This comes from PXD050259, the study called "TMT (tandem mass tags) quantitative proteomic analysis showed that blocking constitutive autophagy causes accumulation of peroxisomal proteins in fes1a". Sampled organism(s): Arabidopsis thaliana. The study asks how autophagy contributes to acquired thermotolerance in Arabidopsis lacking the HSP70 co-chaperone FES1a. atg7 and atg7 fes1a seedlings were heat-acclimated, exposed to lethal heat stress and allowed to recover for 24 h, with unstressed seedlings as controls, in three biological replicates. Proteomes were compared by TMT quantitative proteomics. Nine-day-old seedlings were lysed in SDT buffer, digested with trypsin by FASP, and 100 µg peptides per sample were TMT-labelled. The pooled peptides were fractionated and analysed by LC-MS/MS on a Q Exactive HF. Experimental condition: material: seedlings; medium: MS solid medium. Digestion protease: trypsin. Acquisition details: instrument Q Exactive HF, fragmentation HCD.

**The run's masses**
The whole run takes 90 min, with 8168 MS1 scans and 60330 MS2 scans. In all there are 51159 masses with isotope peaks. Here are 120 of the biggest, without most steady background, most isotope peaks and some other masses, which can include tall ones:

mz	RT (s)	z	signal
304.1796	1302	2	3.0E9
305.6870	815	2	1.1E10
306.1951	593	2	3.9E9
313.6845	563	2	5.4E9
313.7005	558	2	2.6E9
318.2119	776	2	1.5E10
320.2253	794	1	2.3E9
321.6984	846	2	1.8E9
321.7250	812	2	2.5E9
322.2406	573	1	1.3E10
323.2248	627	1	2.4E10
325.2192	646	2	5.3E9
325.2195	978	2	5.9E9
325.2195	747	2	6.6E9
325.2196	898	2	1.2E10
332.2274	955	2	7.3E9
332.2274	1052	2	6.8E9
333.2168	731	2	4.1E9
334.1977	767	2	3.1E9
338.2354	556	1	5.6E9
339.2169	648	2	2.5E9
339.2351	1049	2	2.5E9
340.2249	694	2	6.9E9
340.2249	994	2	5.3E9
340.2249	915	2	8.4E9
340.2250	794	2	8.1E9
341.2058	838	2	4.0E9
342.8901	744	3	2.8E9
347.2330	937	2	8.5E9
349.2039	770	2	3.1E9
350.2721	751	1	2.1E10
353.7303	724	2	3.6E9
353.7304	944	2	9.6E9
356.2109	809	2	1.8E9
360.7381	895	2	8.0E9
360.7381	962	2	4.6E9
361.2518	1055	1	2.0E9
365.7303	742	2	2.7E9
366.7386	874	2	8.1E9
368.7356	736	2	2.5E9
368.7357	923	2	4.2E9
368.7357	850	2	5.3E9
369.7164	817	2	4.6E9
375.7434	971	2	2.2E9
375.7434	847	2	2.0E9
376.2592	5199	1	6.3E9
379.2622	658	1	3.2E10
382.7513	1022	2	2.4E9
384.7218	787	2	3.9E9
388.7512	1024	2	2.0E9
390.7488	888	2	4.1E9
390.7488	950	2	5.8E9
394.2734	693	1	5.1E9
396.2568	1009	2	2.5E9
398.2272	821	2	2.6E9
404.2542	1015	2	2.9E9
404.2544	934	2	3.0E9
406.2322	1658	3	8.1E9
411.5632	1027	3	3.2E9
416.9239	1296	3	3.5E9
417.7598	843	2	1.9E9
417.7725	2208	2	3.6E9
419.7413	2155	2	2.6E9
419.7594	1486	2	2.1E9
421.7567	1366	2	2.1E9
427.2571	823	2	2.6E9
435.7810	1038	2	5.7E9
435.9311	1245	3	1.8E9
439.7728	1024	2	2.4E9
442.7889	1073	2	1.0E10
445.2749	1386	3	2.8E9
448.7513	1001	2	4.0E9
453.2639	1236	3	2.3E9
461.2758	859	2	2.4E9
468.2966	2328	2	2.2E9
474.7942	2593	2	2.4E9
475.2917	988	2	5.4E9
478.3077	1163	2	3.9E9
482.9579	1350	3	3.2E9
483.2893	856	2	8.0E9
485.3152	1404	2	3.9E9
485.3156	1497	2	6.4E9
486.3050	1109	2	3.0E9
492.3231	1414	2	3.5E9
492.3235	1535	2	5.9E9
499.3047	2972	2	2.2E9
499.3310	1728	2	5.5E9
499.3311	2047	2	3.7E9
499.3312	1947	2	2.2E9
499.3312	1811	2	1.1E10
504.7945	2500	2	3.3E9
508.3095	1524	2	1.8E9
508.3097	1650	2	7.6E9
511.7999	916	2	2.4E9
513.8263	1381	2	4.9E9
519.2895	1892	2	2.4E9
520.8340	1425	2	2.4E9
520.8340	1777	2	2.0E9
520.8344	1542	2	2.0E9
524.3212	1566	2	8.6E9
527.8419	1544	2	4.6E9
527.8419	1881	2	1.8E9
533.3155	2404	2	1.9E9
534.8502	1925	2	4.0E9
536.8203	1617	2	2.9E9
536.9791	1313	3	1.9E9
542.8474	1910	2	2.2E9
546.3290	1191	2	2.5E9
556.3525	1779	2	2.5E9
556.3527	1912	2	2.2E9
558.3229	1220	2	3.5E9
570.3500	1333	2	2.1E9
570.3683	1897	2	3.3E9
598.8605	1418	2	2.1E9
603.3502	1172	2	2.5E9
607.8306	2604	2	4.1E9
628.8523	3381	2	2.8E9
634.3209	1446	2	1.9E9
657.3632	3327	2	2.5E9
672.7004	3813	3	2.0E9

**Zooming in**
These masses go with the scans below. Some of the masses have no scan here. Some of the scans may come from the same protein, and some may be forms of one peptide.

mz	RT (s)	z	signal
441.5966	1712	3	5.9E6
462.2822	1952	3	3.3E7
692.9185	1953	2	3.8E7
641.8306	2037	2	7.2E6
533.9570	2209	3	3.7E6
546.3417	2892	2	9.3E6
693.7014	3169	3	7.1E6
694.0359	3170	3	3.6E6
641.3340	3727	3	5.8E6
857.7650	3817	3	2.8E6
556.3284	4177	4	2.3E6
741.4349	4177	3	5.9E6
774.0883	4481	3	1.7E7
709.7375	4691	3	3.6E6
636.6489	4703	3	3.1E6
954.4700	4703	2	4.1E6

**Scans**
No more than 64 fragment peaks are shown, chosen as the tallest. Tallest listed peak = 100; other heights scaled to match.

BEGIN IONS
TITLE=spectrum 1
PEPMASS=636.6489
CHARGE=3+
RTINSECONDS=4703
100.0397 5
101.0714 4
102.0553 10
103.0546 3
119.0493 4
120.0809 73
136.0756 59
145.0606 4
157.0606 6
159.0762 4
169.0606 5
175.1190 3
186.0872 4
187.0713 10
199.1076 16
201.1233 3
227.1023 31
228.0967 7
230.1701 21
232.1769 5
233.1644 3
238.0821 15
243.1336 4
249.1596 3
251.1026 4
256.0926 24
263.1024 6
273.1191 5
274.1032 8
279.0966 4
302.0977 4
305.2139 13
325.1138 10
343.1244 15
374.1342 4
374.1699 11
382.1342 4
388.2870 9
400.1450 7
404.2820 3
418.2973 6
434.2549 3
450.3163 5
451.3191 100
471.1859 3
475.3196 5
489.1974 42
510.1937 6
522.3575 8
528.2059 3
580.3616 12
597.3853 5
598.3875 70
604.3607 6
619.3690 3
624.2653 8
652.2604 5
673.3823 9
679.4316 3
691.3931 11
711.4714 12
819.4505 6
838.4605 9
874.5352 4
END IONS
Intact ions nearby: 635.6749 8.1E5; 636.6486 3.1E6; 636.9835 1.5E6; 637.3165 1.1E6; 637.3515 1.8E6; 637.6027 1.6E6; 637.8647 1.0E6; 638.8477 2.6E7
Assigned peaks:
100.0397: b1
101.0714: Imm-Q
102.0553: Imm-E
120.0809: Imm-F
136.0756: Imm-Y
145.0606: SG internal
159.0762: a2
169.0606: b2-H2O
186.0872: GQ internal
187.0713: b2
199.1076: PE-CO internal
227.1023: PE internal
251.1026: DY-CO internal
256.0926: b3-H2O
263.1024: FD internal
273.1191: SGQ internal
274.1032: b3
279.0966: DY internal
305.2139: cleaved tag
343.1244: b4-H2O
374.1699: PEF internal
400.1450: b5-H2O
451.3191: y1
489.1974: PEFD internal
528.2059: b6-H2O
598.3875: y2
652.2604: PEFDY internal
711.4714: y3
874.5352: y4
Assignment: [Acetyl]-GSSSGQPEFDYLFK[TMTpro] (secure, 99%)
Protein: Ras-related protein RABC1 (RABC1, O23657)
Probably mixed in: [TMTpro]-EGLSFLETSALEATNVEK[TMTpro], 4+, precursor 637.35. Ions: y2 580.3616, b3 604.3607, y3 679.4316, b4 691.3931, b5 838.4605

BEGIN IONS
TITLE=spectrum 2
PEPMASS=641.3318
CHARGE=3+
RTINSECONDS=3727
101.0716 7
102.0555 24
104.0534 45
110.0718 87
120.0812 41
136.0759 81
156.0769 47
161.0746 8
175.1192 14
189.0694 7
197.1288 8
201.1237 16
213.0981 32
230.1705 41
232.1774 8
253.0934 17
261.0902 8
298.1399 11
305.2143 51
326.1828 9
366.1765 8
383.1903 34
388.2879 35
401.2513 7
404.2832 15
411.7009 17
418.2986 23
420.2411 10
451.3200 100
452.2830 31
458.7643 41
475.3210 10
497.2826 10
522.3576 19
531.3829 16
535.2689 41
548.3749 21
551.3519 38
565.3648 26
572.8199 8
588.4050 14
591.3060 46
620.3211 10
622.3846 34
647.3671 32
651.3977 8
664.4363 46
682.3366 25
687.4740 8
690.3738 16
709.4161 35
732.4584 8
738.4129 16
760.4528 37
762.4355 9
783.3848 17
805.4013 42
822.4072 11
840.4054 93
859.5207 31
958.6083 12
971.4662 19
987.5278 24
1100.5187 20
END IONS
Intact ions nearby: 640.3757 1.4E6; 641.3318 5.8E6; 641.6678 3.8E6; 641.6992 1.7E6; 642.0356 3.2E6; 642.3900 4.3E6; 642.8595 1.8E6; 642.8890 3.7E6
Assigned peaks:
102.0555: Imm-E
104.0534: Imm-M
120.0812: Imm-F
305.2143: cleaved tag
420.2411: b1
451.3200: y1
535.2689: b2
565.3648: y2
622.3846: y3
682.3366: b3
709.4161: y4
783.3848: b4
840.4054: b5
Assignment: [TMTpro]-DDFTGMELSGNK[TMTpro] (secure, 99%)
Protein: Bifunctional D-cysteine desulfhydrase/1-aminocyclopropane-1-carboxylate deaminase, mitochondrial (DCD, F4HYF3)

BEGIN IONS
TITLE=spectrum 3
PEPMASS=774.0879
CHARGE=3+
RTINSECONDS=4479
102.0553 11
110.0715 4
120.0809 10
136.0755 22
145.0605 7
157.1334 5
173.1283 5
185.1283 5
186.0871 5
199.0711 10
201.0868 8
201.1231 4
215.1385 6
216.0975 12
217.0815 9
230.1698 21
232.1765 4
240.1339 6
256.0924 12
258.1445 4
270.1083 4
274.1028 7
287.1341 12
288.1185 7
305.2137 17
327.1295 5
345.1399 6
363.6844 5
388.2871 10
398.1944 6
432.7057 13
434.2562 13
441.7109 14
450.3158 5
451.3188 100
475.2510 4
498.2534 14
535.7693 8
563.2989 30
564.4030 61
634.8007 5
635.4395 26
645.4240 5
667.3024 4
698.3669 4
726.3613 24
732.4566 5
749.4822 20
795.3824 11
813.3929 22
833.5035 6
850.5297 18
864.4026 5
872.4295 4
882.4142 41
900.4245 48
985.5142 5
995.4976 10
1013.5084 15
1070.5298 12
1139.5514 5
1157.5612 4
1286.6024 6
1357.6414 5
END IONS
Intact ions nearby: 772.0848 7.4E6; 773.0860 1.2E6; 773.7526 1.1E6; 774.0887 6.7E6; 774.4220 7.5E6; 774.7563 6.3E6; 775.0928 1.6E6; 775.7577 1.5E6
Assigned peaks:
102.0553: Imm-E
136.0755: Imm-Y
145.0605: GS internal
157.1334: AL-CO internal
173.1283: SI-CO internal
185.1283: AL internal
186.0871: NA internal
199.0711: SE-H2O internal
201.0868: EA internal
201.1231: SI internal
215.1385: LT internal
216.0975: TN internal
217.0815: SE internal
240.1339: SIG-H2O internal
256.0924: GSE-H2O internal
258.1445: SIG internal
270.1083: SEA-H2O internal
274.1028: GSE internal
287.1341: TNA internal
288.1185: SEA internal
305.2137: cleaved tag
345.1399: GSEA internal
434.2562: b1
451.3188: y1
563.2989: b2
564.4030: y2
635.4395: y3
698.3669: a3
726.3613: b3
732.4566: y4-NH3
749.4822: y4
795.3824: b4-H2O
813.3929: b4
833.5035: y5-NH3
850.5297: y5
872.4295: a5
882.4142: b5-H2O
900.4245: b5
985.5142: a6
995.4976: b6-H2O
1013.5084: b6
1070.5298: b7
1139.5514: b8-H2O
1157.5612: b8
1286.6024: b9
1357.6414: b10
Assignment: [TMTpro]-EEYSSIGSEALTNALK[TMTpro] (secure, 99%)
Protein: Bifunctional D-cysteine desulfhydrase/1-aminocyclopropane-1-carboxylate deaminase, mitochondrial (DCD, F4HYF3)

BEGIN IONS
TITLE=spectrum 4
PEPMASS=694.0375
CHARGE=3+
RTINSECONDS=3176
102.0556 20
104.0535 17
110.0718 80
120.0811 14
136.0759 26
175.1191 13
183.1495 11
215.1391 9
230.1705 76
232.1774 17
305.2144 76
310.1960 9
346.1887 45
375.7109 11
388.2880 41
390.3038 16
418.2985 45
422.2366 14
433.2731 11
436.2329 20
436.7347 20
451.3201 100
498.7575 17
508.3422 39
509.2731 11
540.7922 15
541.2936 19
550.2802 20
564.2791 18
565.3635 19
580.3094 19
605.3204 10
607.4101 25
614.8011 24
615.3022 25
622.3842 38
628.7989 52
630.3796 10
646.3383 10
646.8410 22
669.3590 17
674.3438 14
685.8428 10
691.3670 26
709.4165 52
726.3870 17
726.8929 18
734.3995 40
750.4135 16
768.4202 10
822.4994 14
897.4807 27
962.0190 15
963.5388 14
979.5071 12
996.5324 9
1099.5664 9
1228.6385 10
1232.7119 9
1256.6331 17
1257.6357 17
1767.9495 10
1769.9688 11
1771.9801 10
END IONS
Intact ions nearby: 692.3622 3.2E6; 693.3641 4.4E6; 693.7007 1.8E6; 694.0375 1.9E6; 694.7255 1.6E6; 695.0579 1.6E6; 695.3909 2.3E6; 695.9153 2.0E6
Assigned peaks:
102.0556: Imm-E
104.0535: Imm-M
120.0811: Imm-F
305.2144: cleaved tag
346.1887: b3++
451.3201: y1
498.7575: b6++
564.2791: b7++
565.3635: y2
622.3842: y3
628.7989: b8++
674.3438: b3-NH3
691.3670: b3
709.4165: y4
822.4994: y5
Assignment: [TMTpro]-RDDFTGMELSGNK[TMTpro] at M+2 (secure, 99%)
Protein: Bifunctional D-cysteine desulfhydrase/1-aminocyclopropane-1-carboxylate deaminase, mitochondrial (DCD, F4HYF3)

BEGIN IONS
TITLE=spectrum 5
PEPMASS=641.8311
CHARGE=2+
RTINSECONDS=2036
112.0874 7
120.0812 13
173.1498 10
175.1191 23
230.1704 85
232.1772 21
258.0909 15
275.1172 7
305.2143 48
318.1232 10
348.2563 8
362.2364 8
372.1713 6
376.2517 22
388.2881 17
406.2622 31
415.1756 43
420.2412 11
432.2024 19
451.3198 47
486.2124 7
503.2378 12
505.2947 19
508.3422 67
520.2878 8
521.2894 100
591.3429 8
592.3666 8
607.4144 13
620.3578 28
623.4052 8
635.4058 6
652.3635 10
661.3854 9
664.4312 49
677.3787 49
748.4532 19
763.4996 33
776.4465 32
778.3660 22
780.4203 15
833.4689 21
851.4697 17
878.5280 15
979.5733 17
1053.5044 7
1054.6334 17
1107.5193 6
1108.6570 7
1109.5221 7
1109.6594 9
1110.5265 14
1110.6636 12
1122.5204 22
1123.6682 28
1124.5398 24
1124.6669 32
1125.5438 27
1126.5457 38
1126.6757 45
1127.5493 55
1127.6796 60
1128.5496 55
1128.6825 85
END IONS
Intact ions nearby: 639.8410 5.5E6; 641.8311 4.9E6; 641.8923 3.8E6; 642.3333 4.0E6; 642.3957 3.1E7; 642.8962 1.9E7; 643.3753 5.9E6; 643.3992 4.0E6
Assigned peaks:
112.0874: Imm-R-NH3
120.0812: Imm-F
175.1191: y1
305.2143: cleaved tag
318.1232: y2-NH3
348.2563: a1
376.2517: b1
415.1756: y3-NH3
432.2024: y3
486.2124: y4-NH3
503.2378: y4
505.2947: b2
652.3635: b3
778.3660: y6
780.4203: b4
Assignment: [TMTpro]-AEFQAPC[Carbamidomethyl]R (secure, 99%)
Protein: Transmembrane 9 superfamily member 2 (TMN2, Q940S0)
Probably mixed in: [TMTpro]-TDVGVGK[TMTpro], 2+, precursor 642.40. Ions: y1 451.3198, y2 508.3422, b2 521.2894, y3 607.4144, b3 620.3578, y4 664.4312, b4 677.3787, y5 763.4996, b5 776.4465, b6 833.4689, y6 878.5280

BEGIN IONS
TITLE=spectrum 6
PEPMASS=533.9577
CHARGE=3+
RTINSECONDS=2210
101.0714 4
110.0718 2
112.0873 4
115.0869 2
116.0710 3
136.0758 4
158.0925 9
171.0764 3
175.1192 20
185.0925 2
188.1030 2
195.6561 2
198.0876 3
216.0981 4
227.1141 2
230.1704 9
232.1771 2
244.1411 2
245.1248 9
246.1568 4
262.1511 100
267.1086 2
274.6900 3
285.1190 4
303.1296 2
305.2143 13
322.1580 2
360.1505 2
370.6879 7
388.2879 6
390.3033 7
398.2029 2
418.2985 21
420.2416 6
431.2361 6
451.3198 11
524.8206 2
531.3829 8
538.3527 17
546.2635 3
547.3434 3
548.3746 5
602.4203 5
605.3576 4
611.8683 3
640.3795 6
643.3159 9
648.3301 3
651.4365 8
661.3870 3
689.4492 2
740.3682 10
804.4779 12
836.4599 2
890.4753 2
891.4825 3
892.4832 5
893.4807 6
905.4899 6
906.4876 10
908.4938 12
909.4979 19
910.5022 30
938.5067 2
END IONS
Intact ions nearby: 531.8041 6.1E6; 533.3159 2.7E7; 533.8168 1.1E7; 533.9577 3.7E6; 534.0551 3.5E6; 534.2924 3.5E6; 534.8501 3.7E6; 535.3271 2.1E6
Assigned peaks: none
Assignment: none found

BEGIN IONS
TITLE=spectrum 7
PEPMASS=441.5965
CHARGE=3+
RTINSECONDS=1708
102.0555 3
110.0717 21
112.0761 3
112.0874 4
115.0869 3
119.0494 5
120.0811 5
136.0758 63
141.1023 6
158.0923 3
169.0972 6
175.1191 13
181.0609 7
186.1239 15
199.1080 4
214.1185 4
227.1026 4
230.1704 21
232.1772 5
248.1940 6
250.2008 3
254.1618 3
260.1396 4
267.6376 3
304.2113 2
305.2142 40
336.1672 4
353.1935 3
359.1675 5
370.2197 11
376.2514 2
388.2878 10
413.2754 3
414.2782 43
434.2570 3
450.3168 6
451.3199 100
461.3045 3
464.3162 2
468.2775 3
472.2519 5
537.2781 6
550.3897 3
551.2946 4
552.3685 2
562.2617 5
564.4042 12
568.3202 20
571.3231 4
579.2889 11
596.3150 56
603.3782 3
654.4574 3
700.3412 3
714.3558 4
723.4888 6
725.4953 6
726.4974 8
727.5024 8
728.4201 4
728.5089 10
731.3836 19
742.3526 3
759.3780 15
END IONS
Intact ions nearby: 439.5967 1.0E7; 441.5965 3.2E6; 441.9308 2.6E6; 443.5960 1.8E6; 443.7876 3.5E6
Assigned peaks:
102.0555: Imm-E
112.0874: Imm-R-NH3
136.0758: Imm-Y
186.1239: a2
199.1080: PE-CO internal
214.1185: b2
227.1026: PE internal
254.1618: RP internal
305.2142: cleaved tag
353.1935: b3-NH3
370.2197: b3
451.3199: y1
468.2775: y5-H2O++
564.4042: y2
568.3202: a5
579.2889: b5-NH3
596.3150: b5
731.3836: a6
742.3526: b6-NH3
759.3780: b6
Assignment: NVRPEYLK[TMTpro] (secure, 98%)
Protein: Superoxide dismutase [Mn] 1, mitochondrial (MSD1, O81235)

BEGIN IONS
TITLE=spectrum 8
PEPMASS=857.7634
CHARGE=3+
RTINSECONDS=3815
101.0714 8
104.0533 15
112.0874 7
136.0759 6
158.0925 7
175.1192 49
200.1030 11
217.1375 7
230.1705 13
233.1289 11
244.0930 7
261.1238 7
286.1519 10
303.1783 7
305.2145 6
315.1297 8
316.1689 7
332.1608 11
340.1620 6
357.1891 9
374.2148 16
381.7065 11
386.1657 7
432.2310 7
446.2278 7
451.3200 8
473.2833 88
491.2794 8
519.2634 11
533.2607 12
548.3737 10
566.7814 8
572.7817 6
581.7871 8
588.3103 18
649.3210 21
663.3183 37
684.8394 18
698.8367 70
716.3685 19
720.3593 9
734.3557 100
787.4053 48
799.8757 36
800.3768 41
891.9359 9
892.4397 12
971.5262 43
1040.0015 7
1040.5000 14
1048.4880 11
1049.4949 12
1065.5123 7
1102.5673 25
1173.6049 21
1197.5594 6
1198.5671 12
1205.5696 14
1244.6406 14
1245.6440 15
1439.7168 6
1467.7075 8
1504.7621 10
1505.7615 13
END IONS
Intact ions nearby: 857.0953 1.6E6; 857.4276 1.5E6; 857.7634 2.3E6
Assigned peaks: none
Assignment: no reliable match

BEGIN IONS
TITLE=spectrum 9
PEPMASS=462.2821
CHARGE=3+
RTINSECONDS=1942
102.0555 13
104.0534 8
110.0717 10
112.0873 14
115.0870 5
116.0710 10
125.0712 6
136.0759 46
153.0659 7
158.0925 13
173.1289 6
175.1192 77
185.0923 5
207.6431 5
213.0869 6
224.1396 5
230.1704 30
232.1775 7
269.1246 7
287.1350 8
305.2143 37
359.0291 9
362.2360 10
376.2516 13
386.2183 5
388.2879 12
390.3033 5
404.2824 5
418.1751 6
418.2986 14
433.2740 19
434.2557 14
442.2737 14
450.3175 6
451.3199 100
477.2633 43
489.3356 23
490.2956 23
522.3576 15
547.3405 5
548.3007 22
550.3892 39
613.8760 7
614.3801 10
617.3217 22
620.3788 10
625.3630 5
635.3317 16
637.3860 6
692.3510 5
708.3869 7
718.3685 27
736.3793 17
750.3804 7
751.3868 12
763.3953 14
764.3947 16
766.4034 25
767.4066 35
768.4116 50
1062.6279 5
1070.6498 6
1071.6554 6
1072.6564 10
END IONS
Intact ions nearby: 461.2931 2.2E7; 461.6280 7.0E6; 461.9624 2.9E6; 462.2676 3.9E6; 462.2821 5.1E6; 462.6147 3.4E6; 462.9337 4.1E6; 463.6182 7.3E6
Assigned peaks:
305.2143: cleaved tag
362.2360: b1
451.3199: y1
477.2633: b2
548.3007: b3
550.3892: y2
617.3217: b4-H2O
635.3317: b4
708.3869: a5
718.3685: b5-H2O
736.3793: b5
Assignment: [TMTpro]-GDASTVVK[TMTpro] (secure, 99%)
Protein: Superoxide dismutase [Mn] 1, mitochondrial (MSD1, O81235)

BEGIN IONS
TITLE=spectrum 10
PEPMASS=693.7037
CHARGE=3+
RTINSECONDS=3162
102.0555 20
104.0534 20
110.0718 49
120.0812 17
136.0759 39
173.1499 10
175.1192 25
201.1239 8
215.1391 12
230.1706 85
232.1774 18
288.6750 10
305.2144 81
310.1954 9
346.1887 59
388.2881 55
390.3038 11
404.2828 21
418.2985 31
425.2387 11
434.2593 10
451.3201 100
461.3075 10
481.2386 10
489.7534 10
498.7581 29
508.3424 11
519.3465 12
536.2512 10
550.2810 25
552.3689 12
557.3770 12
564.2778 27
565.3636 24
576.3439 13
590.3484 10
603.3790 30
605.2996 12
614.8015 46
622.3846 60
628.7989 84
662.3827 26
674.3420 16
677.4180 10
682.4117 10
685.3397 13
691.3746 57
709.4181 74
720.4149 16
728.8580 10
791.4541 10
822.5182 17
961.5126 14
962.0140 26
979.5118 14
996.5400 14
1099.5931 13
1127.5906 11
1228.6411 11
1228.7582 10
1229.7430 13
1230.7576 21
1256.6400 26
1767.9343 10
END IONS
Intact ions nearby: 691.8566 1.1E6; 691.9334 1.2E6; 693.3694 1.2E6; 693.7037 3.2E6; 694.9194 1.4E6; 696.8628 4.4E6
Assigned peaks:
102.0555: Imm-E
104.0534: Imm-M
120.0812: Imm-F
288.6750: b2++
305.2144: cleaved tag
346.1887: b3++
451.3201: y1
489.7534: b6-H2O++
498.7581: b6++
564.2778: b7++
565.3636: y2
576.3439: b2
622.3846: y3
628.7989: b8++
674.3420: b3-NH3
685.3397: b9++
691.3746: b3
709.4181: y4
728.8580: b10++
Assignment: [TMTpro]-RDDFTGMELSGNK[TMTpro] at M+1 (secure, 99%)
Protein: Bifunctional D-cysteine desulfhydrase/1-aminocyclopropane-1-carboxylate deaminase, mitochondrial (DCD, F4HYF3)

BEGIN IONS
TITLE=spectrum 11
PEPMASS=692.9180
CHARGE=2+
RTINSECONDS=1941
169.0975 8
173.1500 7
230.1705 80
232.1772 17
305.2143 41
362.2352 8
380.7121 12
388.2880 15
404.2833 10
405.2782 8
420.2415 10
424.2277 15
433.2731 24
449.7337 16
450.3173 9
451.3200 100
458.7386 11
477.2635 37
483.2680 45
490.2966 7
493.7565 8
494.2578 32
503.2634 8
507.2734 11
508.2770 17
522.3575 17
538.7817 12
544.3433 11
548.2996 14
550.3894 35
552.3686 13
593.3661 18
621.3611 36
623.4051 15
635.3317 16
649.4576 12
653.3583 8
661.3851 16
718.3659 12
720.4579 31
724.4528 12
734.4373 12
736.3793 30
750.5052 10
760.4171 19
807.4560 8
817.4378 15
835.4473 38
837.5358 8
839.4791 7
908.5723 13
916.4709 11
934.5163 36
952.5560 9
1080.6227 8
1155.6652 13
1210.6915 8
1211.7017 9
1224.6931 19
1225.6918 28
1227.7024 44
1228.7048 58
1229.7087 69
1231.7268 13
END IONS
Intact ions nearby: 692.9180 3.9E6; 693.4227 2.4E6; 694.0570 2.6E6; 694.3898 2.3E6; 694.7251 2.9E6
The same neutral mass as scan 9, in a different charge state and at about the same time. Shared peaks include scan 9's b1, b2, b3, b4, b5, y1 and y2.
Assigned peaks:
305.2143: cleaved tag
362.2352: b1
451.3200: y1
477.2635: b2
548.2996: b3
550.3894: y2
635.3317: b4
649.4576: y3
718.3659: b5-H2O
736.3793: b5
750.5052: y4
807.4560: a6
817.4378: b6-H2O
835.4473: b6
837.5358: y5
908.5723: y6
934.5163: b7
Assignment: [TMTpro]-GDASTVVK[TMTpro] (secure, 99%)
Protein: Superoxide dismutase [Mn] 1, mitochondrial (MSD1, O81235)

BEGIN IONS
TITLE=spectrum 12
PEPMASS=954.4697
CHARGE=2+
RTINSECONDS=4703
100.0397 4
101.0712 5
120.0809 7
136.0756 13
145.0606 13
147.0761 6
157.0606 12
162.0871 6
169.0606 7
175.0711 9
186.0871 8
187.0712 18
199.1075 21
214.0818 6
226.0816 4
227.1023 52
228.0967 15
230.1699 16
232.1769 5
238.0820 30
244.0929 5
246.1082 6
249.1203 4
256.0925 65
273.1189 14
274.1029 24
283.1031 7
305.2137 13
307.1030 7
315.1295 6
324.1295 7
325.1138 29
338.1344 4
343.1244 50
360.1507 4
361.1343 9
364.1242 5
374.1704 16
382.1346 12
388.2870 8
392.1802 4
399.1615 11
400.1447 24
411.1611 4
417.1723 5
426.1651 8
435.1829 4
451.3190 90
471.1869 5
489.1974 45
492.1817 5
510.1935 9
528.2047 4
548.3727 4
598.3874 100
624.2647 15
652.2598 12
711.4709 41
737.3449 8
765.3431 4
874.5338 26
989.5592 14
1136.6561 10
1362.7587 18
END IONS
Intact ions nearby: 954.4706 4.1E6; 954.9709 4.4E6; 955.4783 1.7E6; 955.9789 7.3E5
Same neutral mass as scan 1, in a different charge state and at about the same time. Recurring here: that scan's b1, b2, b3, y1, y2, y3 and y4.
Assigned peaks:
100.0397: b1
101.0712: Imm-Q
120.0809: Imm-F
136.0756: Imm-Y
145.0606: SG internal
147.0761: SS-CO internal
157.0606: SS-H2O internal
169.0606: b2-H2O
175.0711: SS internal
186.0871: GQ internal
187.0712: b2
199.1075: PE-CO internal
227.1023: PE internal
246.1082: a3
256.0925: b3-H2O
273.1189: SGQ internal
274.1029: b3
305.2137: cleaved tag
343.1244: b4-H2O
360.1507: SSGQ internal
361.1343: b4
374.1704: PEF internal
392.1802: DYL internal
400.1447: b5-H2O
426.1651: FDY internal
451.3190: y1
489.1974: PEFD internal
528.2047: b6-H2O
598.3874: y2
652.2598: PEFDY internal
711.4709: y3
765.3431: PEFDYL internal
874.5338: y4
989.5592: y5
Assignment: [Acetyl]-GSSSGQPEFDYLFK[TMTpro] (secure, 99%)
Protein: Ras-related protein RABC1 (RABC1, O23657)

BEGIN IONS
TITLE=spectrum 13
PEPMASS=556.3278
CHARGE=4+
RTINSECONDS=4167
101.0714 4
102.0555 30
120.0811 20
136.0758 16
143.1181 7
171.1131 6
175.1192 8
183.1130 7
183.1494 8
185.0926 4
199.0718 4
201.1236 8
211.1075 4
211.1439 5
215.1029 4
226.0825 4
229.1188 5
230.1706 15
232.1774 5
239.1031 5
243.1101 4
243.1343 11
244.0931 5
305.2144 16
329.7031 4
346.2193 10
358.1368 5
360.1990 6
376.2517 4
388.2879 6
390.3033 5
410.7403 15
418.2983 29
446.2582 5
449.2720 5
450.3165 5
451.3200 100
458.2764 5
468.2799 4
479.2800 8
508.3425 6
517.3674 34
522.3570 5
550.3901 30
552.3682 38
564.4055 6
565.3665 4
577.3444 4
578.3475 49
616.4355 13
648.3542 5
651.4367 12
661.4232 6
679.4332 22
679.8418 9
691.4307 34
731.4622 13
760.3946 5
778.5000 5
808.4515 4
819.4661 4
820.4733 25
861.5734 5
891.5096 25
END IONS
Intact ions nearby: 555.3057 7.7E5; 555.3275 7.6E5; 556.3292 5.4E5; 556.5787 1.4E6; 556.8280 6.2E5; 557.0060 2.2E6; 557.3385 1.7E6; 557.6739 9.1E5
Assigned peaks:
101.0714: Imm-Q
305.2144: cleaved tag
358.1368: NQD internal
390.3033: a1
418.2983: b1
451.3200: y1
517.3674: b2
552.3682: y2
616.4355: b3
651.4367: y3
731.4622: b4
861.5734: y5
Assignment: [TMTpro]-LVVDTTANQDPLVTK[TMTpro] (secure, 99%)
Protein: Superoxide dismutase [Mn] 1, mitochondrial (MSD1, O81235)
Probably mixed in: [TMTpro]-SSVLEAVEVK[TMTpro], 3+, precursor 557.01. Ions: b2 479.2800, y2 550.3901, b3 578.3475, y3 679.4332, b4 691.4307, y4 778.5000, b5 820.4733, b6 891.5096

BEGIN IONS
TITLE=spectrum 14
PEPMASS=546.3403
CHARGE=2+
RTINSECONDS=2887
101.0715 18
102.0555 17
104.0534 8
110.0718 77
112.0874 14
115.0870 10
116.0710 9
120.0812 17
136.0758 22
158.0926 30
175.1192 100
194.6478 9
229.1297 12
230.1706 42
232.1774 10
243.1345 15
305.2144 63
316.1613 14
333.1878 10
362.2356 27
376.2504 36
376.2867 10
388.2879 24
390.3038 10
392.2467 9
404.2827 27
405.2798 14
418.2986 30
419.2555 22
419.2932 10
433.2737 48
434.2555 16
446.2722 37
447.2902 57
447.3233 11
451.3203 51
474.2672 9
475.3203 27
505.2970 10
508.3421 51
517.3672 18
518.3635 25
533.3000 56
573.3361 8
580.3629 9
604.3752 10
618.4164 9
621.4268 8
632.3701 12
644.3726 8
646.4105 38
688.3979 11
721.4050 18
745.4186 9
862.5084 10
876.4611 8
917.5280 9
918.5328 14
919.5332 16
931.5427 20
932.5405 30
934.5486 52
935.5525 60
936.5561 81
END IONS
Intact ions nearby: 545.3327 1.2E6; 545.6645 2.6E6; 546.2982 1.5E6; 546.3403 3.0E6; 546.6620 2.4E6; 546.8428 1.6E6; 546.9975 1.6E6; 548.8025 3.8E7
Assigned peaks:
102.0555: Imm-E
112.0874: Imm-R-NH3
158.0926: y1-NH3
175.1192: y1
229.1297: y2-NH3
305.2144: cleaved tag
316.1613: y3-NH3
333.1878: y3
376.2867: a1
404.2827: b1
446.2722: y4
517.3672: b2
618.4164: a3
646.4105: b3
688.3979: y6
Assignment: [TMTpro]-VIEISAR (secure, 98%)
Protein: Transmembrane 9 superfamily member 2 (TMN2, Q940S0)

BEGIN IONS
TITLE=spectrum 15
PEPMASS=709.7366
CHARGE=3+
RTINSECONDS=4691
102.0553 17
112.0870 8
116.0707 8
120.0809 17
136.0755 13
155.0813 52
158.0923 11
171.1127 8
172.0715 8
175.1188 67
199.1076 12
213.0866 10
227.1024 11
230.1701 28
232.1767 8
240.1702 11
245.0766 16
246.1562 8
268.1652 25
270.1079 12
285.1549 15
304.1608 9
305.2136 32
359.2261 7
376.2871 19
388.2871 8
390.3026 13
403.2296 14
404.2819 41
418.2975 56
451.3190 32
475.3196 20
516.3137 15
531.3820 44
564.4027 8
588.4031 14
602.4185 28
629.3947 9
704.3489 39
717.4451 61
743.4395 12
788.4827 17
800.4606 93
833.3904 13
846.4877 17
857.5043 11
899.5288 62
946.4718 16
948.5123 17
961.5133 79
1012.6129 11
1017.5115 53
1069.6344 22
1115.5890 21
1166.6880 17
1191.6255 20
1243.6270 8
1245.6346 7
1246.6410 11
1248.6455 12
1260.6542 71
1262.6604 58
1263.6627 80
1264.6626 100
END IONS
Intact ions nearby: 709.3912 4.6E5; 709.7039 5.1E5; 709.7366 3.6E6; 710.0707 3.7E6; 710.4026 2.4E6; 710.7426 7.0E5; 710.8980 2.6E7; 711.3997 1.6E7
Assigned peaks:
102.0553: Imm-E
112.0870: Imm-R-NH3
158.0923: y1-NH3
175.1188: y1
268.1652: PGL internal
270.1079: DPG internal
285.1549: GNL internal
304.1608: y2
305.2136: cleaved tag
390.3026: a1
403.2296: y3
418.2975: b1
516.3137: y4
531.3820: b2
602.4185: b3
629.3947: y5
717.4451: b4
743.4395: y6
800.4606: y7
846.4877: b5
899.5288: y8
961.5133: b6
1012.6129: y9
1069.6344: y10
1115.5890: b8
1166.6880: y11
Assignment: [TMTpro]-LLADEDPGLVGNLLVER (secure, 99%)
Protein: Bifunctional D-cysteine desulfhydrase/1-aminocyclopropane-1-carboxylate deaminase, mitochondrial (DCD, F4HYF3)

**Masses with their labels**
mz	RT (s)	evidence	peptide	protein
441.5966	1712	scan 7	NVRPEYLK[TMTpro]	MSD1
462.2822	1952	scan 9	[TMTpro]-GDASTVVK[TMTpro]	MSD1
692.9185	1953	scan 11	[TMTpro]-GDASTVVK[TMTpro]	MSD1
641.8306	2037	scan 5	[TMTpro]-AEFQAPC[Carbamidomethyl]R	TMN2
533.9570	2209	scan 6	unlabelled	-
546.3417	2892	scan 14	[TMTpro]-VIEISAR	TMN2
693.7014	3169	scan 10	[TMTpro]-RDDFTGMELSGNK[TMTpro] at M+1	DCD
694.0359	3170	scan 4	[TMTpro]-RDDFTGMELSGNK[TMTpro] at M+2	DCD
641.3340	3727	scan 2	[TMTpro]-DDFTGMELSGNK[TMTpro]	DCD
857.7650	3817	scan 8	unlabelled	-
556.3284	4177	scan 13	[TMTpro]-LVVDTTANQDPLVTK[TMTpro]	MSD1
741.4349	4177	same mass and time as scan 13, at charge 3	[TMTpro]-LVVDTTANQDPLVTK[TMTpro]	MSD1
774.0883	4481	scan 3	[TMTpro]-EEYSSIGSEALTNALK[TMTpro]	DCD
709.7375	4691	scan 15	[TMTpro]-LLADEDPGLVGNLLVER	DCD
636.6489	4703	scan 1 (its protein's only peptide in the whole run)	[Acetyl]-GSSSGQPEFDYLFK[TMTpro]	RABC1 (rests on one peptide)
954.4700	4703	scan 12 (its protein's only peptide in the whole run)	[Acetyl]-GSSSGQPEFDYLFK[TMTpro]	RABC1 (rests on one peptide)

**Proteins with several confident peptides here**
- Scans 2, 3, 4, 10 and 15: 4 peptides of Bifunctional D-cysteine desulfhydrase/1-aminocyclopropane-1-carboxylate deaminase, mitochondrial (DCD, F4HYF3). These scans cover residues 81-93, 146-162 and 174-189 of its 401 residues.
- Scans 5 and 14: 2 peptides of Transmembrane 9 superfamily member 2 (TMN2, Q940S0). These scans cover residues 170-176 and 425-432 of its 592 residues.
- Scans 7, 9, 11 and 13: 3 peptides of Superoxide dismutase [Mn] 1, mitochondrial (MSD1, O81235). These scans cover residues 81-88, 167-181 and 204-211 of its 231 residues.